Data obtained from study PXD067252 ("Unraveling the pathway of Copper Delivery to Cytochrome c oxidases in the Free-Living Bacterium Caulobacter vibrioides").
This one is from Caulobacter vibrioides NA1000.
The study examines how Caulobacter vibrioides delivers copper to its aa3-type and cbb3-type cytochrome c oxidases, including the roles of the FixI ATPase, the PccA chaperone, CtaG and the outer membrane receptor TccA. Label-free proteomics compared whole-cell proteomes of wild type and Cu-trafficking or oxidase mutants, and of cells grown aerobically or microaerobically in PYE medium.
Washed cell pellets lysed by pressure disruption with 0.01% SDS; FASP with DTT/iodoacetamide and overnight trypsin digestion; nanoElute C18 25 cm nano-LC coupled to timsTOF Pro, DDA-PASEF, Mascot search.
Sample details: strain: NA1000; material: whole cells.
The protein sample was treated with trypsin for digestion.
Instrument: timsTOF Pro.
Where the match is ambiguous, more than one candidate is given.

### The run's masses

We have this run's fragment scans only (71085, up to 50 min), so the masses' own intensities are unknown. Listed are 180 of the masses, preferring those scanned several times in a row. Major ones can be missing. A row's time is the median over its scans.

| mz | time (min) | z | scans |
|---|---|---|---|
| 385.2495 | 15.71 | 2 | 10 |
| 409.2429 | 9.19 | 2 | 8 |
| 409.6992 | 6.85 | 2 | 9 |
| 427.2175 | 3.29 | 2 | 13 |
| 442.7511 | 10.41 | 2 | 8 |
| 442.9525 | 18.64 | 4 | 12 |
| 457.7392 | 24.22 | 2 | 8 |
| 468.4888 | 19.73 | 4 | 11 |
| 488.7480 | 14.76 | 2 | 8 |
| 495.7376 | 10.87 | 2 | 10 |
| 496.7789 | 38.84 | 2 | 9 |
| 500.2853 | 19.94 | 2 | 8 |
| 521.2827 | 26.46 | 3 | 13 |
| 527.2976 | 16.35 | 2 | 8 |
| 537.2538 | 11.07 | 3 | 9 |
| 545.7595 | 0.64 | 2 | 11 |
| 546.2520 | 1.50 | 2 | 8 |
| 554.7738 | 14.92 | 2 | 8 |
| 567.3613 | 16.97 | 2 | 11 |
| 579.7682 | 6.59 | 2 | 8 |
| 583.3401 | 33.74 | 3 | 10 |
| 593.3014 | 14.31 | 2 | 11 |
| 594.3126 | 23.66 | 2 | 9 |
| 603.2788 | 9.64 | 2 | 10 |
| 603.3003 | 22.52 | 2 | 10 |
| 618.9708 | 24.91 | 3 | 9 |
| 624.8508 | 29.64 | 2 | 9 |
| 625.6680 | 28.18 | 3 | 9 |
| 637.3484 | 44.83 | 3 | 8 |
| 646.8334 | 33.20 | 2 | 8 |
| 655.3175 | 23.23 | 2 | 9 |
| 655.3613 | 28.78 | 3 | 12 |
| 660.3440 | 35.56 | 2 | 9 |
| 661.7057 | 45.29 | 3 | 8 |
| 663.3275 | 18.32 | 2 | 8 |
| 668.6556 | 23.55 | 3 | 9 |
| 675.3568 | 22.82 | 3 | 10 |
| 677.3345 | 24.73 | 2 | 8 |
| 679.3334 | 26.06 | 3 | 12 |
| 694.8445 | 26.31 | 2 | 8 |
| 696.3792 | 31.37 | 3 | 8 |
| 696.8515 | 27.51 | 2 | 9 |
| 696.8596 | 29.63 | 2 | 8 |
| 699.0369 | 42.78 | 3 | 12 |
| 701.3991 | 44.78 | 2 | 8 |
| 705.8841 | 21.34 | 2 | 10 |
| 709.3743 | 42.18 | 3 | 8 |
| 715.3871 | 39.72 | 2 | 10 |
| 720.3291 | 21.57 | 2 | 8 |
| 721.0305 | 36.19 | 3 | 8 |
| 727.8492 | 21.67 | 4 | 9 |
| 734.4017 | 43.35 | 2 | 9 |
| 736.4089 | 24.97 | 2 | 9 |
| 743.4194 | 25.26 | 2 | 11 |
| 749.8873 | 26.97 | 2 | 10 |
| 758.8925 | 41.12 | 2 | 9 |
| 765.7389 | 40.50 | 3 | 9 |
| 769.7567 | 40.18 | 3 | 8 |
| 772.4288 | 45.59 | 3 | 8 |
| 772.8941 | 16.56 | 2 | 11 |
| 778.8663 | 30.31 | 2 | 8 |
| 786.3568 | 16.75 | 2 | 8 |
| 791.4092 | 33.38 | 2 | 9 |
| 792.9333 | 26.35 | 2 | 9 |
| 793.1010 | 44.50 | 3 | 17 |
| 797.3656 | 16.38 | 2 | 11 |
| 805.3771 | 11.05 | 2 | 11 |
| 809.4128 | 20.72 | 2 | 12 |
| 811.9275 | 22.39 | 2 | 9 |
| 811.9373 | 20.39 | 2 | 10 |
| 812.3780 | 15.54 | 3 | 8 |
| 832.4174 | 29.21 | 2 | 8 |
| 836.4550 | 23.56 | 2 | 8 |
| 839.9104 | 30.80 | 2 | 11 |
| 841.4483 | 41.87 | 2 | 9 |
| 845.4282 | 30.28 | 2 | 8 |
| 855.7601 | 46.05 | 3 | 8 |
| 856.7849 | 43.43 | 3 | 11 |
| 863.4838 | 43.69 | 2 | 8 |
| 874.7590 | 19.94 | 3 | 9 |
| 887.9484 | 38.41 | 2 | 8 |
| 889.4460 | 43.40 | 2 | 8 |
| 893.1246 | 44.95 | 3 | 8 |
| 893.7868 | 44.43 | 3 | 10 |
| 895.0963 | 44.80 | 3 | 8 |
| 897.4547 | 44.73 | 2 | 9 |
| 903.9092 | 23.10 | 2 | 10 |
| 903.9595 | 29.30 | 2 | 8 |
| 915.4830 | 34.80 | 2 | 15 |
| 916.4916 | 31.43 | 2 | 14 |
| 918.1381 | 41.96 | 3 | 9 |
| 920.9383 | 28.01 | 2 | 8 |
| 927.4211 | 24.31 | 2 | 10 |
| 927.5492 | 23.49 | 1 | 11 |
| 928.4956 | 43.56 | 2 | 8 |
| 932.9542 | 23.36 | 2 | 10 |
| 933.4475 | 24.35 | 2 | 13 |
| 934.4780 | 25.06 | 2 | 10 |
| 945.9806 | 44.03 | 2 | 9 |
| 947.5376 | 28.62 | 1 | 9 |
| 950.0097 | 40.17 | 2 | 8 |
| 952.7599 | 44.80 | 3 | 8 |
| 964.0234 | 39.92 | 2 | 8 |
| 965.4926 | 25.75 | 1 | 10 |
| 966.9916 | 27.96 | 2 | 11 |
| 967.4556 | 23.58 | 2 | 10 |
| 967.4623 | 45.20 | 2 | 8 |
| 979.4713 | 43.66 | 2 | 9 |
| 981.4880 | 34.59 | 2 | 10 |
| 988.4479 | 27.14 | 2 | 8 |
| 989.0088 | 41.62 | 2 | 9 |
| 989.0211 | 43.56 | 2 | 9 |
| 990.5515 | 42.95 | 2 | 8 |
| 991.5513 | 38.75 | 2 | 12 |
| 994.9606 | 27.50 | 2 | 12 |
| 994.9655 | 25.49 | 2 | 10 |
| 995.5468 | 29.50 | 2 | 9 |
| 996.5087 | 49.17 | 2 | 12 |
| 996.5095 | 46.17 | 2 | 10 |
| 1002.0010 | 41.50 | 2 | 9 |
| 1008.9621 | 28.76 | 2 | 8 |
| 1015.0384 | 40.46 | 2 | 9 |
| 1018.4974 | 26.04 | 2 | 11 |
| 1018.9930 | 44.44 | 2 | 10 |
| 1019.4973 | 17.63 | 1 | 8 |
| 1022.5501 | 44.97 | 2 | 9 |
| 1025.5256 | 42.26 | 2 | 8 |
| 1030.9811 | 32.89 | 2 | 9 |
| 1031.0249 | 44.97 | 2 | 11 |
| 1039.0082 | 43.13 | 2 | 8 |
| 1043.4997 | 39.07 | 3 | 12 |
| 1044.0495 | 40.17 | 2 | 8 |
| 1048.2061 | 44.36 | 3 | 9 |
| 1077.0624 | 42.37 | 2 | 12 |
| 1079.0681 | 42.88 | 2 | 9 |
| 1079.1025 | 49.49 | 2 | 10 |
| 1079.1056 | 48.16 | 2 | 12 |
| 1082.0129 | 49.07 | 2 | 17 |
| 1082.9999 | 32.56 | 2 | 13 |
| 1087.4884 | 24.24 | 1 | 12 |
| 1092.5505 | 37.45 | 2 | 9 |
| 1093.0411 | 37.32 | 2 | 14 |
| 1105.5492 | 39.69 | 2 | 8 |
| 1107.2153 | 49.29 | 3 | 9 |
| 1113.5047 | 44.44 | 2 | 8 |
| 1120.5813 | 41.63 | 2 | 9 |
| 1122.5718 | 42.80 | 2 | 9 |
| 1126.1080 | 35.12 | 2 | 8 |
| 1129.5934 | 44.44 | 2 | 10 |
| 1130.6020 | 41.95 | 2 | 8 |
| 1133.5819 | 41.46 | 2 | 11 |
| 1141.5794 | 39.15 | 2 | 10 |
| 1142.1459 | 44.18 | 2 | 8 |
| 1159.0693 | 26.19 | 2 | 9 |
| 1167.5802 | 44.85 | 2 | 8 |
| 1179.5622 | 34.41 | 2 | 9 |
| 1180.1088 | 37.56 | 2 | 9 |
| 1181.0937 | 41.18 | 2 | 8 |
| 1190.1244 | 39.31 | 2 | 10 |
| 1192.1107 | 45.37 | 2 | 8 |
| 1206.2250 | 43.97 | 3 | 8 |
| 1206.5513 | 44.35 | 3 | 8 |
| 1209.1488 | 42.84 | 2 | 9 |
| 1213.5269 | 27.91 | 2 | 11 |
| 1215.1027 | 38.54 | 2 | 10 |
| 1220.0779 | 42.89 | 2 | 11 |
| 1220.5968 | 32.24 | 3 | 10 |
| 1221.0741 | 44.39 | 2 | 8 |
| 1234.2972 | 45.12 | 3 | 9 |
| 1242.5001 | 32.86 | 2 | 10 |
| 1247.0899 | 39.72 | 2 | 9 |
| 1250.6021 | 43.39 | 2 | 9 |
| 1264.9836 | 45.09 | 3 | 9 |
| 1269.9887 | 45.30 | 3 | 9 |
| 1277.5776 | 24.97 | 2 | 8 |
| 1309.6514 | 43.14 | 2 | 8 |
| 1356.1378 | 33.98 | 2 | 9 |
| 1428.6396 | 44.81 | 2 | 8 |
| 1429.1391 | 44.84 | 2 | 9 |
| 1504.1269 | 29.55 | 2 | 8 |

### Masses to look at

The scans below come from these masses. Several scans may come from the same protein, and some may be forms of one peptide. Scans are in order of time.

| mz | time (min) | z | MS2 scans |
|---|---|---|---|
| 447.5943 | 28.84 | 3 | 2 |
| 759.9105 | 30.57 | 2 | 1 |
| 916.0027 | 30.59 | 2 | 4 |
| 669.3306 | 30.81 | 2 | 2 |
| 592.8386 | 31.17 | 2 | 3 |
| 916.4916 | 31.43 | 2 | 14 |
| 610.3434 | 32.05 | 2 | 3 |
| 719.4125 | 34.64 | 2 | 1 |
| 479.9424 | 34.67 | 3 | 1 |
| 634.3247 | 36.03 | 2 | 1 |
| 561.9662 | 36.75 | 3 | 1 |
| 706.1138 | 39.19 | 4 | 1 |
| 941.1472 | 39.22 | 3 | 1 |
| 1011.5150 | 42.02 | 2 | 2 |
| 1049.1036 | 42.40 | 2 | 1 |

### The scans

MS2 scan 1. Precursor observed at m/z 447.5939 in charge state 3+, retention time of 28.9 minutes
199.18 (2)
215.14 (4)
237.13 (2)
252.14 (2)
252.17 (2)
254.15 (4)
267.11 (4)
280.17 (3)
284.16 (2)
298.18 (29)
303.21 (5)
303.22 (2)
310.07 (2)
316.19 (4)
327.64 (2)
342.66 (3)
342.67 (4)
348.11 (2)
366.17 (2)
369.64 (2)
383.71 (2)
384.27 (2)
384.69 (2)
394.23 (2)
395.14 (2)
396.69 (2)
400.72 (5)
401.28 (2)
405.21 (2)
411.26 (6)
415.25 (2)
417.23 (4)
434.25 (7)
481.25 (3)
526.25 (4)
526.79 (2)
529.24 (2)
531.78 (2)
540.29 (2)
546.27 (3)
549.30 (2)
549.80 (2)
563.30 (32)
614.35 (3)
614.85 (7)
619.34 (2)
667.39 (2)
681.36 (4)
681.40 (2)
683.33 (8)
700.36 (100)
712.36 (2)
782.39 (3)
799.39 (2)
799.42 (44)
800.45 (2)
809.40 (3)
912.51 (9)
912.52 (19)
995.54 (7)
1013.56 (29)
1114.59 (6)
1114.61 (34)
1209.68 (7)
What it could be:
#1 ILTTLVHEMKR (99%)
From: Acetyl-CoA acetyltransferase (CCNA_00544, A0A0H3C5Q0)
Interpreted peaks:
199.18: a2
215.14: LT internal
298.18: LTT-18 internal
303.21: y2
316.19: LTT internal
411.26: b4-18
417.23: y3-17
434.25: y3
526.25: HEMK internal
546.27: y4-17
549.30: y9-17^2+
549.80: y9-17^2+ M+1
563.30: y4
614.35: y10^2+
683.33: y5-17
700.36: y5
782.39: y6-17
799.42: y6
912.51: y7
995.54: y8-18
1013.56: y8
1114.61: y9
1209.68: y10-18

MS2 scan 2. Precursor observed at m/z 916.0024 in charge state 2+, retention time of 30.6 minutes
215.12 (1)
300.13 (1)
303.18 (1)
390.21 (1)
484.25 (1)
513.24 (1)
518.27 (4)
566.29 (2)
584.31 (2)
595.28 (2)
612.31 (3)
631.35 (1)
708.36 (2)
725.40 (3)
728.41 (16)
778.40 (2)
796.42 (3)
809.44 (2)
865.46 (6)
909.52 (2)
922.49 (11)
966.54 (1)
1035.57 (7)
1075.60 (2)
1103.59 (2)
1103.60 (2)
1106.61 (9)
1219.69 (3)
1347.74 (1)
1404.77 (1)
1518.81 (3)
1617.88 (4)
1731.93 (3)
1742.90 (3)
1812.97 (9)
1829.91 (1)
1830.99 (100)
What it could be:
#1 VNVNGGAIAIGHPIGASGAR (99%)
From: Acetyl-CoA acetyltransferase (CCNA_00544, A0A0H3C5Q0)
Interpreted peaks:
300.13: NGGA internal
303.18: y3
390.21: y4
484.25: b5
518.27: y6
584.31: a7
595.28: b7-17
612.31: b7
631.35: y7
708.36: b8-17
725.40: b8
728.41: y8
796.42: b9
809.44: y18^2+
865.46: y9
909.52: b10
922.49: y10
966.54: b11
1035.57: y11
1075.60: a12
1103.60: b12
1106.61: y12
1219.69: y13
1347.74: y15
1404.77: y16
1518.81: y17
1617.88: y18
1731.93: y19
1830.99: parent

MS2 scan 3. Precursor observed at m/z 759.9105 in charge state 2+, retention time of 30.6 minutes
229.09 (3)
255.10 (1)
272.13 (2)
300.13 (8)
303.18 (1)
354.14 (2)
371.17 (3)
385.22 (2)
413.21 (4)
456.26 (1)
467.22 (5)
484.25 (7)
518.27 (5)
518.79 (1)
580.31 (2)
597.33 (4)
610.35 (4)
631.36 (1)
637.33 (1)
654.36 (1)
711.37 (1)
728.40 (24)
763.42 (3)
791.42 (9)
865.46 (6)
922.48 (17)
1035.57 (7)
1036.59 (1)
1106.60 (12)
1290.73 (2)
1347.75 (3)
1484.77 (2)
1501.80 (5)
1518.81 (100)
Against scan 2, this peptide measures about 312.18 Da lighter. Recurring here: that scan's y6, y7, y8, y9, y10, y11, y12 and y15. Moved by the same mass: that scan's b7 to 300.13 (b4 here), b8 to 413.21 (b5 here), b9 to 484.25 (b6 here), b10 to 597.33 (b7 here), b11 to 654.36 (b8 here).
What it could be:
#1 NGGAIAIGHPIGASGAR (85%)
#2 NGGAIALGHPLGASGAR (10%)
Leucine and isoleucine cannot be told apart here.
From: Acetyl-CoA acetyltransferase (CCNA_00544, A0A0H3C5Q0)
Interpreted peaks (first sequence):
229.09: b3
300.13: b4
303.18: y3
385.22: a5
413.21: b5
456.26: a6
467.22: b6-17
484.25: b6
518.27: y6
580.31: b7-17
597.33: b7
610.35: y13^2+
631.36: y7
637.33: b15^2+
654.36: b8
711.37: y8-17
728.40: y8
763.42: a9
791.42: b9
865.46: y9
922.48: y10
1035.57: y11
1106.60: y12
1290.73: y14
1347.75: y15
1518.81: parent

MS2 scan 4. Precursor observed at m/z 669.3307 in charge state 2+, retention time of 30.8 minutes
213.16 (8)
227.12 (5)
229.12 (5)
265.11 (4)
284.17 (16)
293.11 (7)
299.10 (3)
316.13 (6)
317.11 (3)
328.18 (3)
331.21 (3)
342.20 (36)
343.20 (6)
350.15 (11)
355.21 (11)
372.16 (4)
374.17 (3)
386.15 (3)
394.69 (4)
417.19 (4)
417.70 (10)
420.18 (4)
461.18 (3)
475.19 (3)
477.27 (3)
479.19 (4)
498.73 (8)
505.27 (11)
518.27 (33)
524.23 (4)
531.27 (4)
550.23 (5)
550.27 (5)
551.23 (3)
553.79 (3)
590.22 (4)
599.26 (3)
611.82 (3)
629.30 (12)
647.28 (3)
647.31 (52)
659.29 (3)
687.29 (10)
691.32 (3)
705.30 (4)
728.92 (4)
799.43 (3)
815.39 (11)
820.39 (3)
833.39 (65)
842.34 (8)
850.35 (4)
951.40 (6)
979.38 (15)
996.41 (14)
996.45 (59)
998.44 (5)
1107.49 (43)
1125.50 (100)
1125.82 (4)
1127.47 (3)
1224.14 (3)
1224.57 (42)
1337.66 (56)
What it could be:
#1 LVEYWEYAHK (99%)
From: Adenosylhomocysteinase (ahcY, Q9ABH0)
Interpreted peaks:
213.16: b2
229.12: VE internal
284.17: y2
293.11: EY internal
342.20: b3
350.15: YW internal
355.21: y3
372.16: YAH internal
461.18: EYW-18 internal
477.27: a4
479.19: EYW internal
498.73: y7^2+
505.27: b4
518.27: y4
629.30: y5-18
647.31: y5
815.39: y6-18
820.39: b6
833.39: y6
996.45: y7
1107.49: y8-18
1125.50: y8
1224.57: y9
1337.66: parent

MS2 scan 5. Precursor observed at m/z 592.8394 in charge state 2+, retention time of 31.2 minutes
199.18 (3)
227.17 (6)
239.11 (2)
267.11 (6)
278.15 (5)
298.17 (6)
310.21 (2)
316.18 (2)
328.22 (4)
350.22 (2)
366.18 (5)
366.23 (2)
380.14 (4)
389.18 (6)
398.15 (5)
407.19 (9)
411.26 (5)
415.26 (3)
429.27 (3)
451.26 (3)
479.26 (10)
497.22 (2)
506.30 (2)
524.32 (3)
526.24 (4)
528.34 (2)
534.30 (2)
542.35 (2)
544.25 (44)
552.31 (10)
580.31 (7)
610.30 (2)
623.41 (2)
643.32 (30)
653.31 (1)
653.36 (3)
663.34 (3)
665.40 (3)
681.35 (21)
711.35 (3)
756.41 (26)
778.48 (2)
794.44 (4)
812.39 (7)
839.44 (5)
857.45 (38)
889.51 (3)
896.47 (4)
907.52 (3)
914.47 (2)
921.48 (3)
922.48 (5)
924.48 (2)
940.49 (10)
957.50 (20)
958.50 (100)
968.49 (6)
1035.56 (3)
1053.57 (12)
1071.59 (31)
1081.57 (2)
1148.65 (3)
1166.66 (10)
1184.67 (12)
Compared with scan 1, the neutral mass is about 156.10 Da lighter. Moved by the same mass: that scan's y3 to 278.15 (y2 here), y4 to 407.19 (y3 here), y5 to 544.25 (y4 here), y6 to 643.32 (y5 here), y7 to 756.41 (y6 here).
What it could be:
#1 ILTTLVHEMK (99%)
From: Acetyl-CoA acetyltransferase (CCNA_00544, A0A0H3C5Q0)
Interpreted peaks:
199.18: a2
227.17: b2
239.11: HE-28 internal
267.11: HE internal
278.15: y2
298.17: LTT-18 internal
310.21: b3-18
316.18: LTT internal
328.22: b3
350.22: LVH internal
366.18: VHE internal
380.14: HEM-18 internal
389.18: y3-18
398.15: HEM internal
407.19: y3
411.26: b4-18
415.26: TTLV internal
429.27: b4
451.26: TLVH internal
479.26: LVHE internal
497.22: VHEM internal
526.24: y4-18
542.35: b5
544.25: y4
623.41: b6-18
643.32: y5
756.41: y6
778.48: b7
839.44: y7-18
857.45: y7
889.51: b8-18
907.52: b8
940.49: y8-18
958.50: y8
1053.57: y9-18
1071.59: y9
1184.67: parent

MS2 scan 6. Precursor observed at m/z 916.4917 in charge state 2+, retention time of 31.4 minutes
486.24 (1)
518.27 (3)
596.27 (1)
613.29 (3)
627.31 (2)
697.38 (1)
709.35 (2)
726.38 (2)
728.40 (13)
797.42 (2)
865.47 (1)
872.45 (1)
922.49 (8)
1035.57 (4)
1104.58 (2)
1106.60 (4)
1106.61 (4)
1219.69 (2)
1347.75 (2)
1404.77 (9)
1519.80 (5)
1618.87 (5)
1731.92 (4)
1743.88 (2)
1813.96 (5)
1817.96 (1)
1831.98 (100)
Relative to scan 2, the neutral mass is about 0.98 Da heavier. Shared peaks include scan 2's y8, y9, y10, y11, y12, y13, y15 and y16. Shifted by that mass: that scan's b7 to 613.29, b8 to 726.38, b9 to 797.42, b12 to 1104.58, y17 to 1519.80.
What it could be:
#1 VNVN(+0.98)GGAIAIGHPIGASGAR (98%)
From: Acetyl-CoA acetyltransferase (CCNA_00544, A0A0H3C5Q0)
Interpreted peaks:
518.27: y6
596.27: b7-17
613.29: b7
709.35: b8-17
726.38: b8
728.40: y8
797.42: b9
865.47: y9
922.49: y10
1035.57: y11
1104.58: b12
1106.61: y12
1219.69: y13
1347.75: y15
1404.77: y16
1519.80: y17
1618.87: y18
1831.98: parent

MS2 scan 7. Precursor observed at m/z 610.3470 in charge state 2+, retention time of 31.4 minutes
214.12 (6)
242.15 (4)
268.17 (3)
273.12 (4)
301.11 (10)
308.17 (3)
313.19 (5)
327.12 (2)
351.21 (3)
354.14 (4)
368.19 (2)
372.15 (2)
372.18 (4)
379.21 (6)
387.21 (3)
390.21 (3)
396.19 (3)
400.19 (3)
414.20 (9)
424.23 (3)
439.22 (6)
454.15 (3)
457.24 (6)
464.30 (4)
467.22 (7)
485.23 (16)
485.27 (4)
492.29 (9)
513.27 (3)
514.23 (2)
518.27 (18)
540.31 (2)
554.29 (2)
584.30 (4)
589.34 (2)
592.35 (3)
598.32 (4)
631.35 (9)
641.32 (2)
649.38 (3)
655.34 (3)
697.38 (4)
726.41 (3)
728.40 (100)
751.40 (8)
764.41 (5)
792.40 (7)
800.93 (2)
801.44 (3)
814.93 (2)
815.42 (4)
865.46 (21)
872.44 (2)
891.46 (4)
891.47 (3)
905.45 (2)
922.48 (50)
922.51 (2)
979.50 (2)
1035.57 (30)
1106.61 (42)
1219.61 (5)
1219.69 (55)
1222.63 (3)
Compared with scan 3, the neutral mass is about 299.13 Da lighter. Recurring here: scan 3's y6, y7, y8, y9, y10, y11 and y12. Moved by the same mass: scan 3's b9 to 492.29 (b5 here).
What it could be:
#1 IAIGHPIGASGAR (85%)
#2 IALGHPLGASGAR (10%)
Leucine and isoleucine cannot be told apart here.
From: Acetyl-CoA acetyltransferase (CCNA_00544, A0A0H3C5Q0)
Interpreted peaks (first sequence):
242.15: AIG internal
268.17: PIG internal
308.17: IGH internal
379.21: AIGH internal
390.21: y4
424.23: y9-18^2+
464.30: a5
492.29: b5
518.27: y6
589.34: b6
631.35: y7
728.40: y8
865.46: y9
905.45: y10-17
922.48: y10
1035.57: y11
1106.61: y12
1219.69: parent

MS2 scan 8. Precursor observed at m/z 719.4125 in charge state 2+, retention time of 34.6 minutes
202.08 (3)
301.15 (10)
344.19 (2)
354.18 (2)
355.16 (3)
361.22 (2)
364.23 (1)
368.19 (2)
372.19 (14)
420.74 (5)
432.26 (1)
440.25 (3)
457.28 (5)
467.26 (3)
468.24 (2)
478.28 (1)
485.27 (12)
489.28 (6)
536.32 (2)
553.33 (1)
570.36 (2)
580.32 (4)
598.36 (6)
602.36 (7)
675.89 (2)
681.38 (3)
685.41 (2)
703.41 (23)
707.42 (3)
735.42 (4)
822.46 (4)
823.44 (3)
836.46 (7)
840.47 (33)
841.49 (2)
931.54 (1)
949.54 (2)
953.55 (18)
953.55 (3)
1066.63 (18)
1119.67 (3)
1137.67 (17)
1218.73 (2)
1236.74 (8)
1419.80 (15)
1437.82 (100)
What it could be:
#1 SNVALLHTLGASVR (99%)
From: Aspartate carbamoyltransferase catalytic subunit (pyrB, Q9A5K4)
Interpreted peaks:
202.08: b2
301.15: b3
344.19: y3-17
354.18: b4-18
355.16: b4-17
361.22: y3
364.23: LLH internal
372.19: b4
420.74: y8^2+
432.26: y4
457.28: a5
467.26: b5-18
468.24: b5-17
485.27: b5
489.28: y5
598.36: b6
602.36: y6
675.89: y13^2+
685.41: y7-18
703.41: y7
707.42: a7
735.42: b7
822.46: y8-18
823.44: y8-17
836.46: b8
840.47: y8
931.54: b9-18
949.54: b9
953.55: y9
1066.63: y10
1119.67: y11-18
1137.67: y11
1218.73: y12-18
1236.74: y12
1437.82: parent

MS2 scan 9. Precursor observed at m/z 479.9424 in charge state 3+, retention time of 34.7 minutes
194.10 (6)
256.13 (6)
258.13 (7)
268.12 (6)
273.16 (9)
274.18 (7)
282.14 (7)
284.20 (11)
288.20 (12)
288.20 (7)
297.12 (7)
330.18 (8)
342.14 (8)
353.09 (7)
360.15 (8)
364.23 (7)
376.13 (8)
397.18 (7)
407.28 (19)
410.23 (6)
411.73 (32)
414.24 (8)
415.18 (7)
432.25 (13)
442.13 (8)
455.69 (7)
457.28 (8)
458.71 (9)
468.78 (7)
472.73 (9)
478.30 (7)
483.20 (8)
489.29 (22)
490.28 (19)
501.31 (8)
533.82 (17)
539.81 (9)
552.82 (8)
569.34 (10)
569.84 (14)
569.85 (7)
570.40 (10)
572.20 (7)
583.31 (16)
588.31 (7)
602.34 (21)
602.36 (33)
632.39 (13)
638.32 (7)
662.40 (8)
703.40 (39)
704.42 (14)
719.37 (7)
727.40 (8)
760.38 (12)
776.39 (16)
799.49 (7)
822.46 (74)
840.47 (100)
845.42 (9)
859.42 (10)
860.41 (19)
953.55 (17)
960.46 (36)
Same neutral mass as scan 8, at another charge and at about the same time. The peaks in common include that scan's y4, y5, y6, y7, y8 and y9.
What it could be:
#1 SNVALLHTLGASVR (99%)
From: Aspartate carbamoyltransferase catalytic subunit (pyrB, Q9A5K4)
Interpreted peaks:
273.16: a3
274.18: y2
284.20: VAL internal
364.23: LLH internal
411.73: y8-18^2+
414.24: y4-18
432.25: y4
489.29: y5
533.82: y10^2+
569.34: y11^2+
569.84: y11^2+ M+1
602.36: y6
703.40: y7
822.46: y8-18
840.47: y8
953.55: y9

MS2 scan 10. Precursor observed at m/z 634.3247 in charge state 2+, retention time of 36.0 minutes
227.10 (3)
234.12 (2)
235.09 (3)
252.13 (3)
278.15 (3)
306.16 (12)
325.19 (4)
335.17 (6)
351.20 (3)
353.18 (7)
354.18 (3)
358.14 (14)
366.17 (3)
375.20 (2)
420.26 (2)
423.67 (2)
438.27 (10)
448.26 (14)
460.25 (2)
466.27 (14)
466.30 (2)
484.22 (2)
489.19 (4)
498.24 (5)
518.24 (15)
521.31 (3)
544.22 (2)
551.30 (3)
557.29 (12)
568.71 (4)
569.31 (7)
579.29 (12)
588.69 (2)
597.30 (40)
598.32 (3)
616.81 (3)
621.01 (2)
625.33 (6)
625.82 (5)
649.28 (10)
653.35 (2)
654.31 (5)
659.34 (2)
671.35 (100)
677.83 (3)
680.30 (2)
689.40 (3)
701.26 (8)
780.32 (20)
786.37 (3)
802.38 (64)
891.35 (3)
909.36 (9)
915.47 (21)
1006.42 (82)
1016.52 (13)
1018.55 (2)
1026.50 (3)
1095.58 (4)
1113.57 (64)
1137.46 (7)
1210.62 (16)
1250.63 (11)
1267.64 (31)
What it could be:
#1 GPPTLMPAQAER (99%)
From: Aspartate carbamoyltransferase catalytic subunit (pyrB, Q9A5K4)
Interpreted peaks:
234.12: b3-18
252.13: b3
325.19: a4
335.17: b4-18
353.18: b4
375.20: y3
438.27: a5
448.26: b5-18
466.27: b5
557.29: y10^2+
569.31: a6
579.29: b6-18
597.30: b6
625.33: parent-18^2+
625.82: parent-17^2+
654.31: y6-17
671.35: y6
802.38: y7
915.47: y8
1016.52: y9
1113.57: y10
1210.62: y11
1267.64: parent

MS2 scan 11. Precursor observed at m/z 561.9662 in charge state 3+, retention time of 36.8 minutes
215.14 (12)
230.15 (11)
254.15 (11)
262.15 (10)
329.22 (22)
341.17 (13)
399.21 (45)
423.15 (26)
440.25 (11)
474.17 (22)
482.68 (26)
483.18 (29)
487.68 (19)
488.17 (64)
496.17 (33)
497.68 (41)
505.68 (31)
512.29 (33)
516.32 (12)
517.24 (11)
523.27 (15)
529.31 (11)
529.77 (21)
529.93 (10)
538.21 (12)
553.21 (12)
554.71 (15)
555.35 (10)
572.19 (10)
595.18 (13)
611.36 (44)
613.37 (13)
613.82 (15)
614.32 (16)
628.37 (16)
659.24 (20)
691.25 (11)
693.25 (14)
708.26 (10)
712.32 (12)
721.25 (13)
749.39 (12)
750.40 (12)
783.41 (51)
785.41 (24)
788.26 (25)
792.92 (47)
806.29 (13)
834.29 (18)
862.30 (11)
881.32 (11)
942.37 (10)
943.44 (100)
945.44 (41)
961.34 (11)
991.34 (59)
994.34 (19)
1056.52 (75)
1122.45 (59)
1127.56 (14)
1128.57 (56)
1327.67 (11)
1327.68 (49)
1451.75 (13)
What it could be:
#1 VSGLTVAIC(+57.02)GDVLHSR (99%)
From: Aspartate carbamoyltransferase catalytic subunit (pyrB, Q9A5K4)
Interpreted peaks:
262.15: y2
399.21: y3
440.25: b5-18
512.29: y4
611.36: y5
613.82: y11^2+
614.32: y11^2+ M+1
628.37: b7
749.39: y14^2+
783.41: y7
792.92: y15^2+
943.44: y8
1056.52: y9
1127.56: y10
1327.68: y12

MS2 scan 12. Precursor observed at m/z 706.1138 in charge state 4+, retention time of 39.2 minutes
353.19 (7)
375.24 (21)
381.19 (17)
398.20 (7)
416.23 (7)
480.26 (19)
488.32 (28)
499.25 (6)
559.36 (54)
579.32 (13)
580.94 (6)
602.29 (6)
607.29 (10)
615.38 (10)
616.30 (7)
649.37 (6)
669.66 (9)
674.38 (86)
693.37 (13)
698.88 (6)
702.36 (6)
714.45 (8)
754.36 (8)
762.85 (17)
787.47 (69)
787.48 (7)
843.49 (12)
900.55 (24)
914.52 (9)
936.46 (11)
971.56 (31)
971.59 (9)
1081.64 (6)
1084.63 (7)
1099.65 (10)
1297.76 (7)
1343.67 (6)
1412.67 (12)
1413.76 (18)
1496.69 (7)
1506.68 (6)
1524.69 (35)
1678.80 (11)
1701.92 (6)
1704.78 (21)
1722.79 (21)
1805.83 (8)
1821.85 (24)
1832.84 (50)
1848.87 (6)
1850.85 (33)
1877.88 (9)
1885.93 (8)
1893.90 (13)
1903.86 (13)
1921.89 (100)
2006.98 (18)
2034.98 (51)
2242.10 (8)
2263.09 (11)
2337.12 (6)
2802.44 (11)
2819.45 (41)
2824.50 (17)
What it could be:
#1 VSGHVVNAGDGQHEHPTQALLDALSIR (99%)
From: Aspartate carbamoyltransferase catalytic subunit (pyrB, Q9A5K4)
Interpreted peaks:
353.19: a4
375.24: y3
381.19: b4
398.20: PTQA internal
480.26: b5
488.32: y4
559.36: y5
579.32: b6
649.37: y12^2+
674.38: y6
693.37: b7
762.85: b15^2+
787.47: y7
900.55: y8
936.46: b10
971.59: y9
1081.64: y10-18
1099.65: y10
1297.76: y12
1496.69: a15
1506.68: b15-18
1524.69: b15
1704.78: b17-18
1722.79: b17
1832.84: b18-18
1850.85: b18
1893.90: a19
1903.86: b19-18
1921.89: b19
2006.98: a20
2034.98: b20
2263.09: b22

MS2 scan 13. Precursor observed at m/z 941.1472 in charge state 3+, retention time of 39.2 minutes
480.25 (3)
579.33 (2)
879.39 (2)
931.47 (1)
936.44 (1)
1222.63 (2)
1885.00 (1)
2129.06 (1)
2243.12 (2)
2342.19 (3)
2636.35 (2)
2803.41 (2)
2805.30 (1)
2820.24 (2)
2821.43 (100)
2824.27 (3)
The same neutral mass as scan 12, at another charge and at about the same time. Recurring here: that scan's b5, b6 and b10.
What it could be:
#1 VSGHVVNAGDGQHEHPTQALLDALSIR (60%)
From: Aspartate carbamoyltransferase catalytic subunit (pyrB, Q9A5K4), if the peptide is right
Interpreted peaks:
480.25: b5
579.33: b6
936.44: b10
2129.06: y20
2243.12: y21
2342.19: y22
2821.43: parent

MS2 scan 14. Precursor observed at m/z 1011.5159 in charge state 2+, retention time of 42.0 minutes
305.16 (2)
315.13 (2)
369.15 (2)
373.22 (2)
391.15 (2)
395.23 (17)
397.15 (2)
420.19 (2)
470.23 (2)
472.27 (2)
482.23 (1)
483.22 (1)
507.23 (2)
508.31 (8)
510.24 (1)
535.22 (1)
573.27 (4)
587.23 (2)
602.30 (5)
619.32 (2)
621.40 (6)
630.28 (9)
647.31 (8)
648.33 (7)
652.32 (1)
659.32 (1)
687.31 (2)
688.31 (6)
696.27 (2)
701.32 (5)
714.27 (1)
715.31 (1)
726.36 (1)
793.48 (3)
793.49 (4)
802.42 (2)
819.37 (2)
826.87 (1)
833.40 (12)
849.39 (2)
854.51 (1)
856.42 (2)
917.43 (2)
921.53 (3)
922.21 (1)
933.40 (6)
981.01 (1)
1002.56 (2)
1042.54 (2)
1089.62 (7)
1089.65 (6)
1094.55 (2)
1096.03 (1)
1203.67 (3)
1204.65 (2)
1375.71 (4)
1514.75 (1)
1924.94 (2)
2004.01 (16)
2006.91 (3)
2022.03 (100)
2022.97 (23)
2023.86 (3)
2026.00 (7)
What it could be:
#1 AGGFSNLGDNPAQTAILTFK (90%)
From: SbsA Ig-like domain-containing protein (CCNA_01080, A0A0H3C5H9)
Interpreted peaks:
395.23: y3
420.19: b5
508.31: y4
619.32: a7
621.40: y5
630.28: b7-17
647.31: b7
687.31: b8-17
793.48: y7
819.37: b9
921.53: y8
933.40: b10
1089.62: y10
1203.67: y11
1375.71: y13
2022.03: parent

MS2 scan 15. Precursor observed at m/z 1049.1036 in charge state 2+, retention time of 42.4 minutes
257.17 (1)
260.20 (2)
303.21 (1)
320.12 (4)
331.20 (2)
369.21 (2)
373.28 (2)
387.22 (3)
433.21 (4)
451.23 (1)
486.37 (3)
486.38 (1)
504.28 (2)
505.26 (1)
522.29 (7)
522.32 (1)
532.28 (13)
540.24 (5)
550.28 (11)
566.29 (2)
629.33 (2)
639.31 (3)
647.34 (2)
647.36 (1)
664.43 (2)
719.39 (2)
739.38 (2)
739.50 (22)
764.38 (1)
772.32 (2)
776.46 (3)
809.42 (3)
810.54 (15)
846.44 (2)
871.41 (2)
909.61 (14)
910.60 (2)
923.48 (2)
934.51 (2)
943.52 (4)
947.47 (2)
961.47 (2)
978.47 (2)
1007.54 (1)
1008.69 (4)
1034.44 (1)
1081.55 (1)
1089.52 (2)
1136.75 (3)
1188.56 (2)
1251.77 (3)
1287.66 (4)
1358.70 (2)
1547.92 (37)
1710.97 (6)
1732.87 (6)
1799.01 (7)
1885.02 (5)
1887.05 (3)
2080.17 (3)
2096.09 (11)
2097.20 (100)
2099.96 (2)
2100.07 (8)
What it could be:
#1 LVSSYPAQDQVVAPGVLILK (99%)
From: SbsA Ig-like domain-containing protein (CCNA_01080, A0A0H3C5H9)
Interpreted peaks:
260.20: y2
369.21: b4-18
373.28: y3
387.22: b4
486.37: y4
522.29: a5
532.28: b5-18
540.24: PAQDQ internal
550.28: b5
629.33: b6-18
639.31: PAQDQV internal
647.34: b6
739.50: y7
810.54: y8
846.44: b8
909.61: y9
934.51: y18-17^2+
961.47: b9
1008.69: y10
1089.52: b10
1136.75: y11
1251.77: y12
1287.66: b12
1358.70: b13
1547.92: y15
1710.97: y16
1885.02: y18
2097.20: parent

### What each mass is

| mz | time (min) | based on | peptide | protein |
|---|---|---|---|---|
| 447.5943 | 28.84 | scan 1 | ILTTLVHEMKR | Acetyl-CoA acetyltransferase (A0A0H3C5Q0) |
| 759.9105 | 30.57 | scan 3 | NGGAIAIGHPIGASGAR | Acetyl-CoA acetyltransferase (A0A0H3C5Q0) |
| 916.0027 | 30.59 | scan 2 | VNVNGGAIAIGHPIGASGAR | Acetyl-CoA acetyltransferase (A0A0H3C5Q0) |
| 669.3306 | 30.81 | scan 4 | LVEYWEYAHK | ahcY |
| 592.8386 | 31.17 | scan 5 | ILTTLVHEMK | Acetyl-CoA acetyltransferase (A0A0H3C5Q0) |
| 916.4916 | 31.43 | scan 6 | VNVN(+0.98)GGAIAIGHPIGASGAR | Acetyl-CoA acetyltransferase (A0A0H3C5Q0) |
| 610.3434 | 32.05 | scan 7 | IAIGHPIGASGAR | Acetyl-CoA acetyltransferase (A0A0H3C5Q0) |
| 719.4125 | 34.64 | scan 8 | SNVALLHTLGASVR | pyrB |
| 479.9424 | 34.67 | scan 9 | SNVALLHTLGASVR | pyrB |
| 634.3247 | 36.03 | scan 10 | GPPTLMPAQAER | pyrB |
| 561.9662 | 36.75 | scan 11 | VSGLTVAIC(+57.02)GDVLHSR | pyrB |
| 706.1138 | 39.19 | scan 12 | VSGHVVNAGDGQHEHPTQALLDALSIR | pyrB |
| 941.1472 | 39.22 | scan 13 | VSGHVVNAGDGQHEHPTQALLDALSIR (uncertain) | pyrB, if the peptide is right |
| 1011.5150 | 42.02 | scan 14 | AGGFSNLGDNPAQTAILTFK | SbsA Ig-like domain-containing protein (A0A0H3C5H9) |
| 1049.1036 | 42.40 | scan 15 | LVSSYPAQDQVVAPGVLILK | SbsA Ig-like domain-containing protein (A0A0H3C5H9) |

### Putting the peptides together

- Scans 1, 2, 3, 5, 6 and 7: 5 peptides of Acetyl-CoA acetyltransferase (CCNA_00544, A0A0H3C5Q0). These scans cover residues 336-366 of its 391 residues.
- Scans 8, 9, 10, 11 and 12: 4 peptides of Aspartate carbamoyltransferase catalytic subunit (pyrB, Q9A5K4). These scans cover residues 142-168, 174-189, 193-206 and 209-220 of its 332 residues. Scan 13 may belong here too.
- Scans 14 and 15: 2 peptides of SbsA Ig-like domain-containing protein (CCNA_01080, A0A0H3C5H9). These scans cover residues 50-69 and 128-147 of its 187 residues.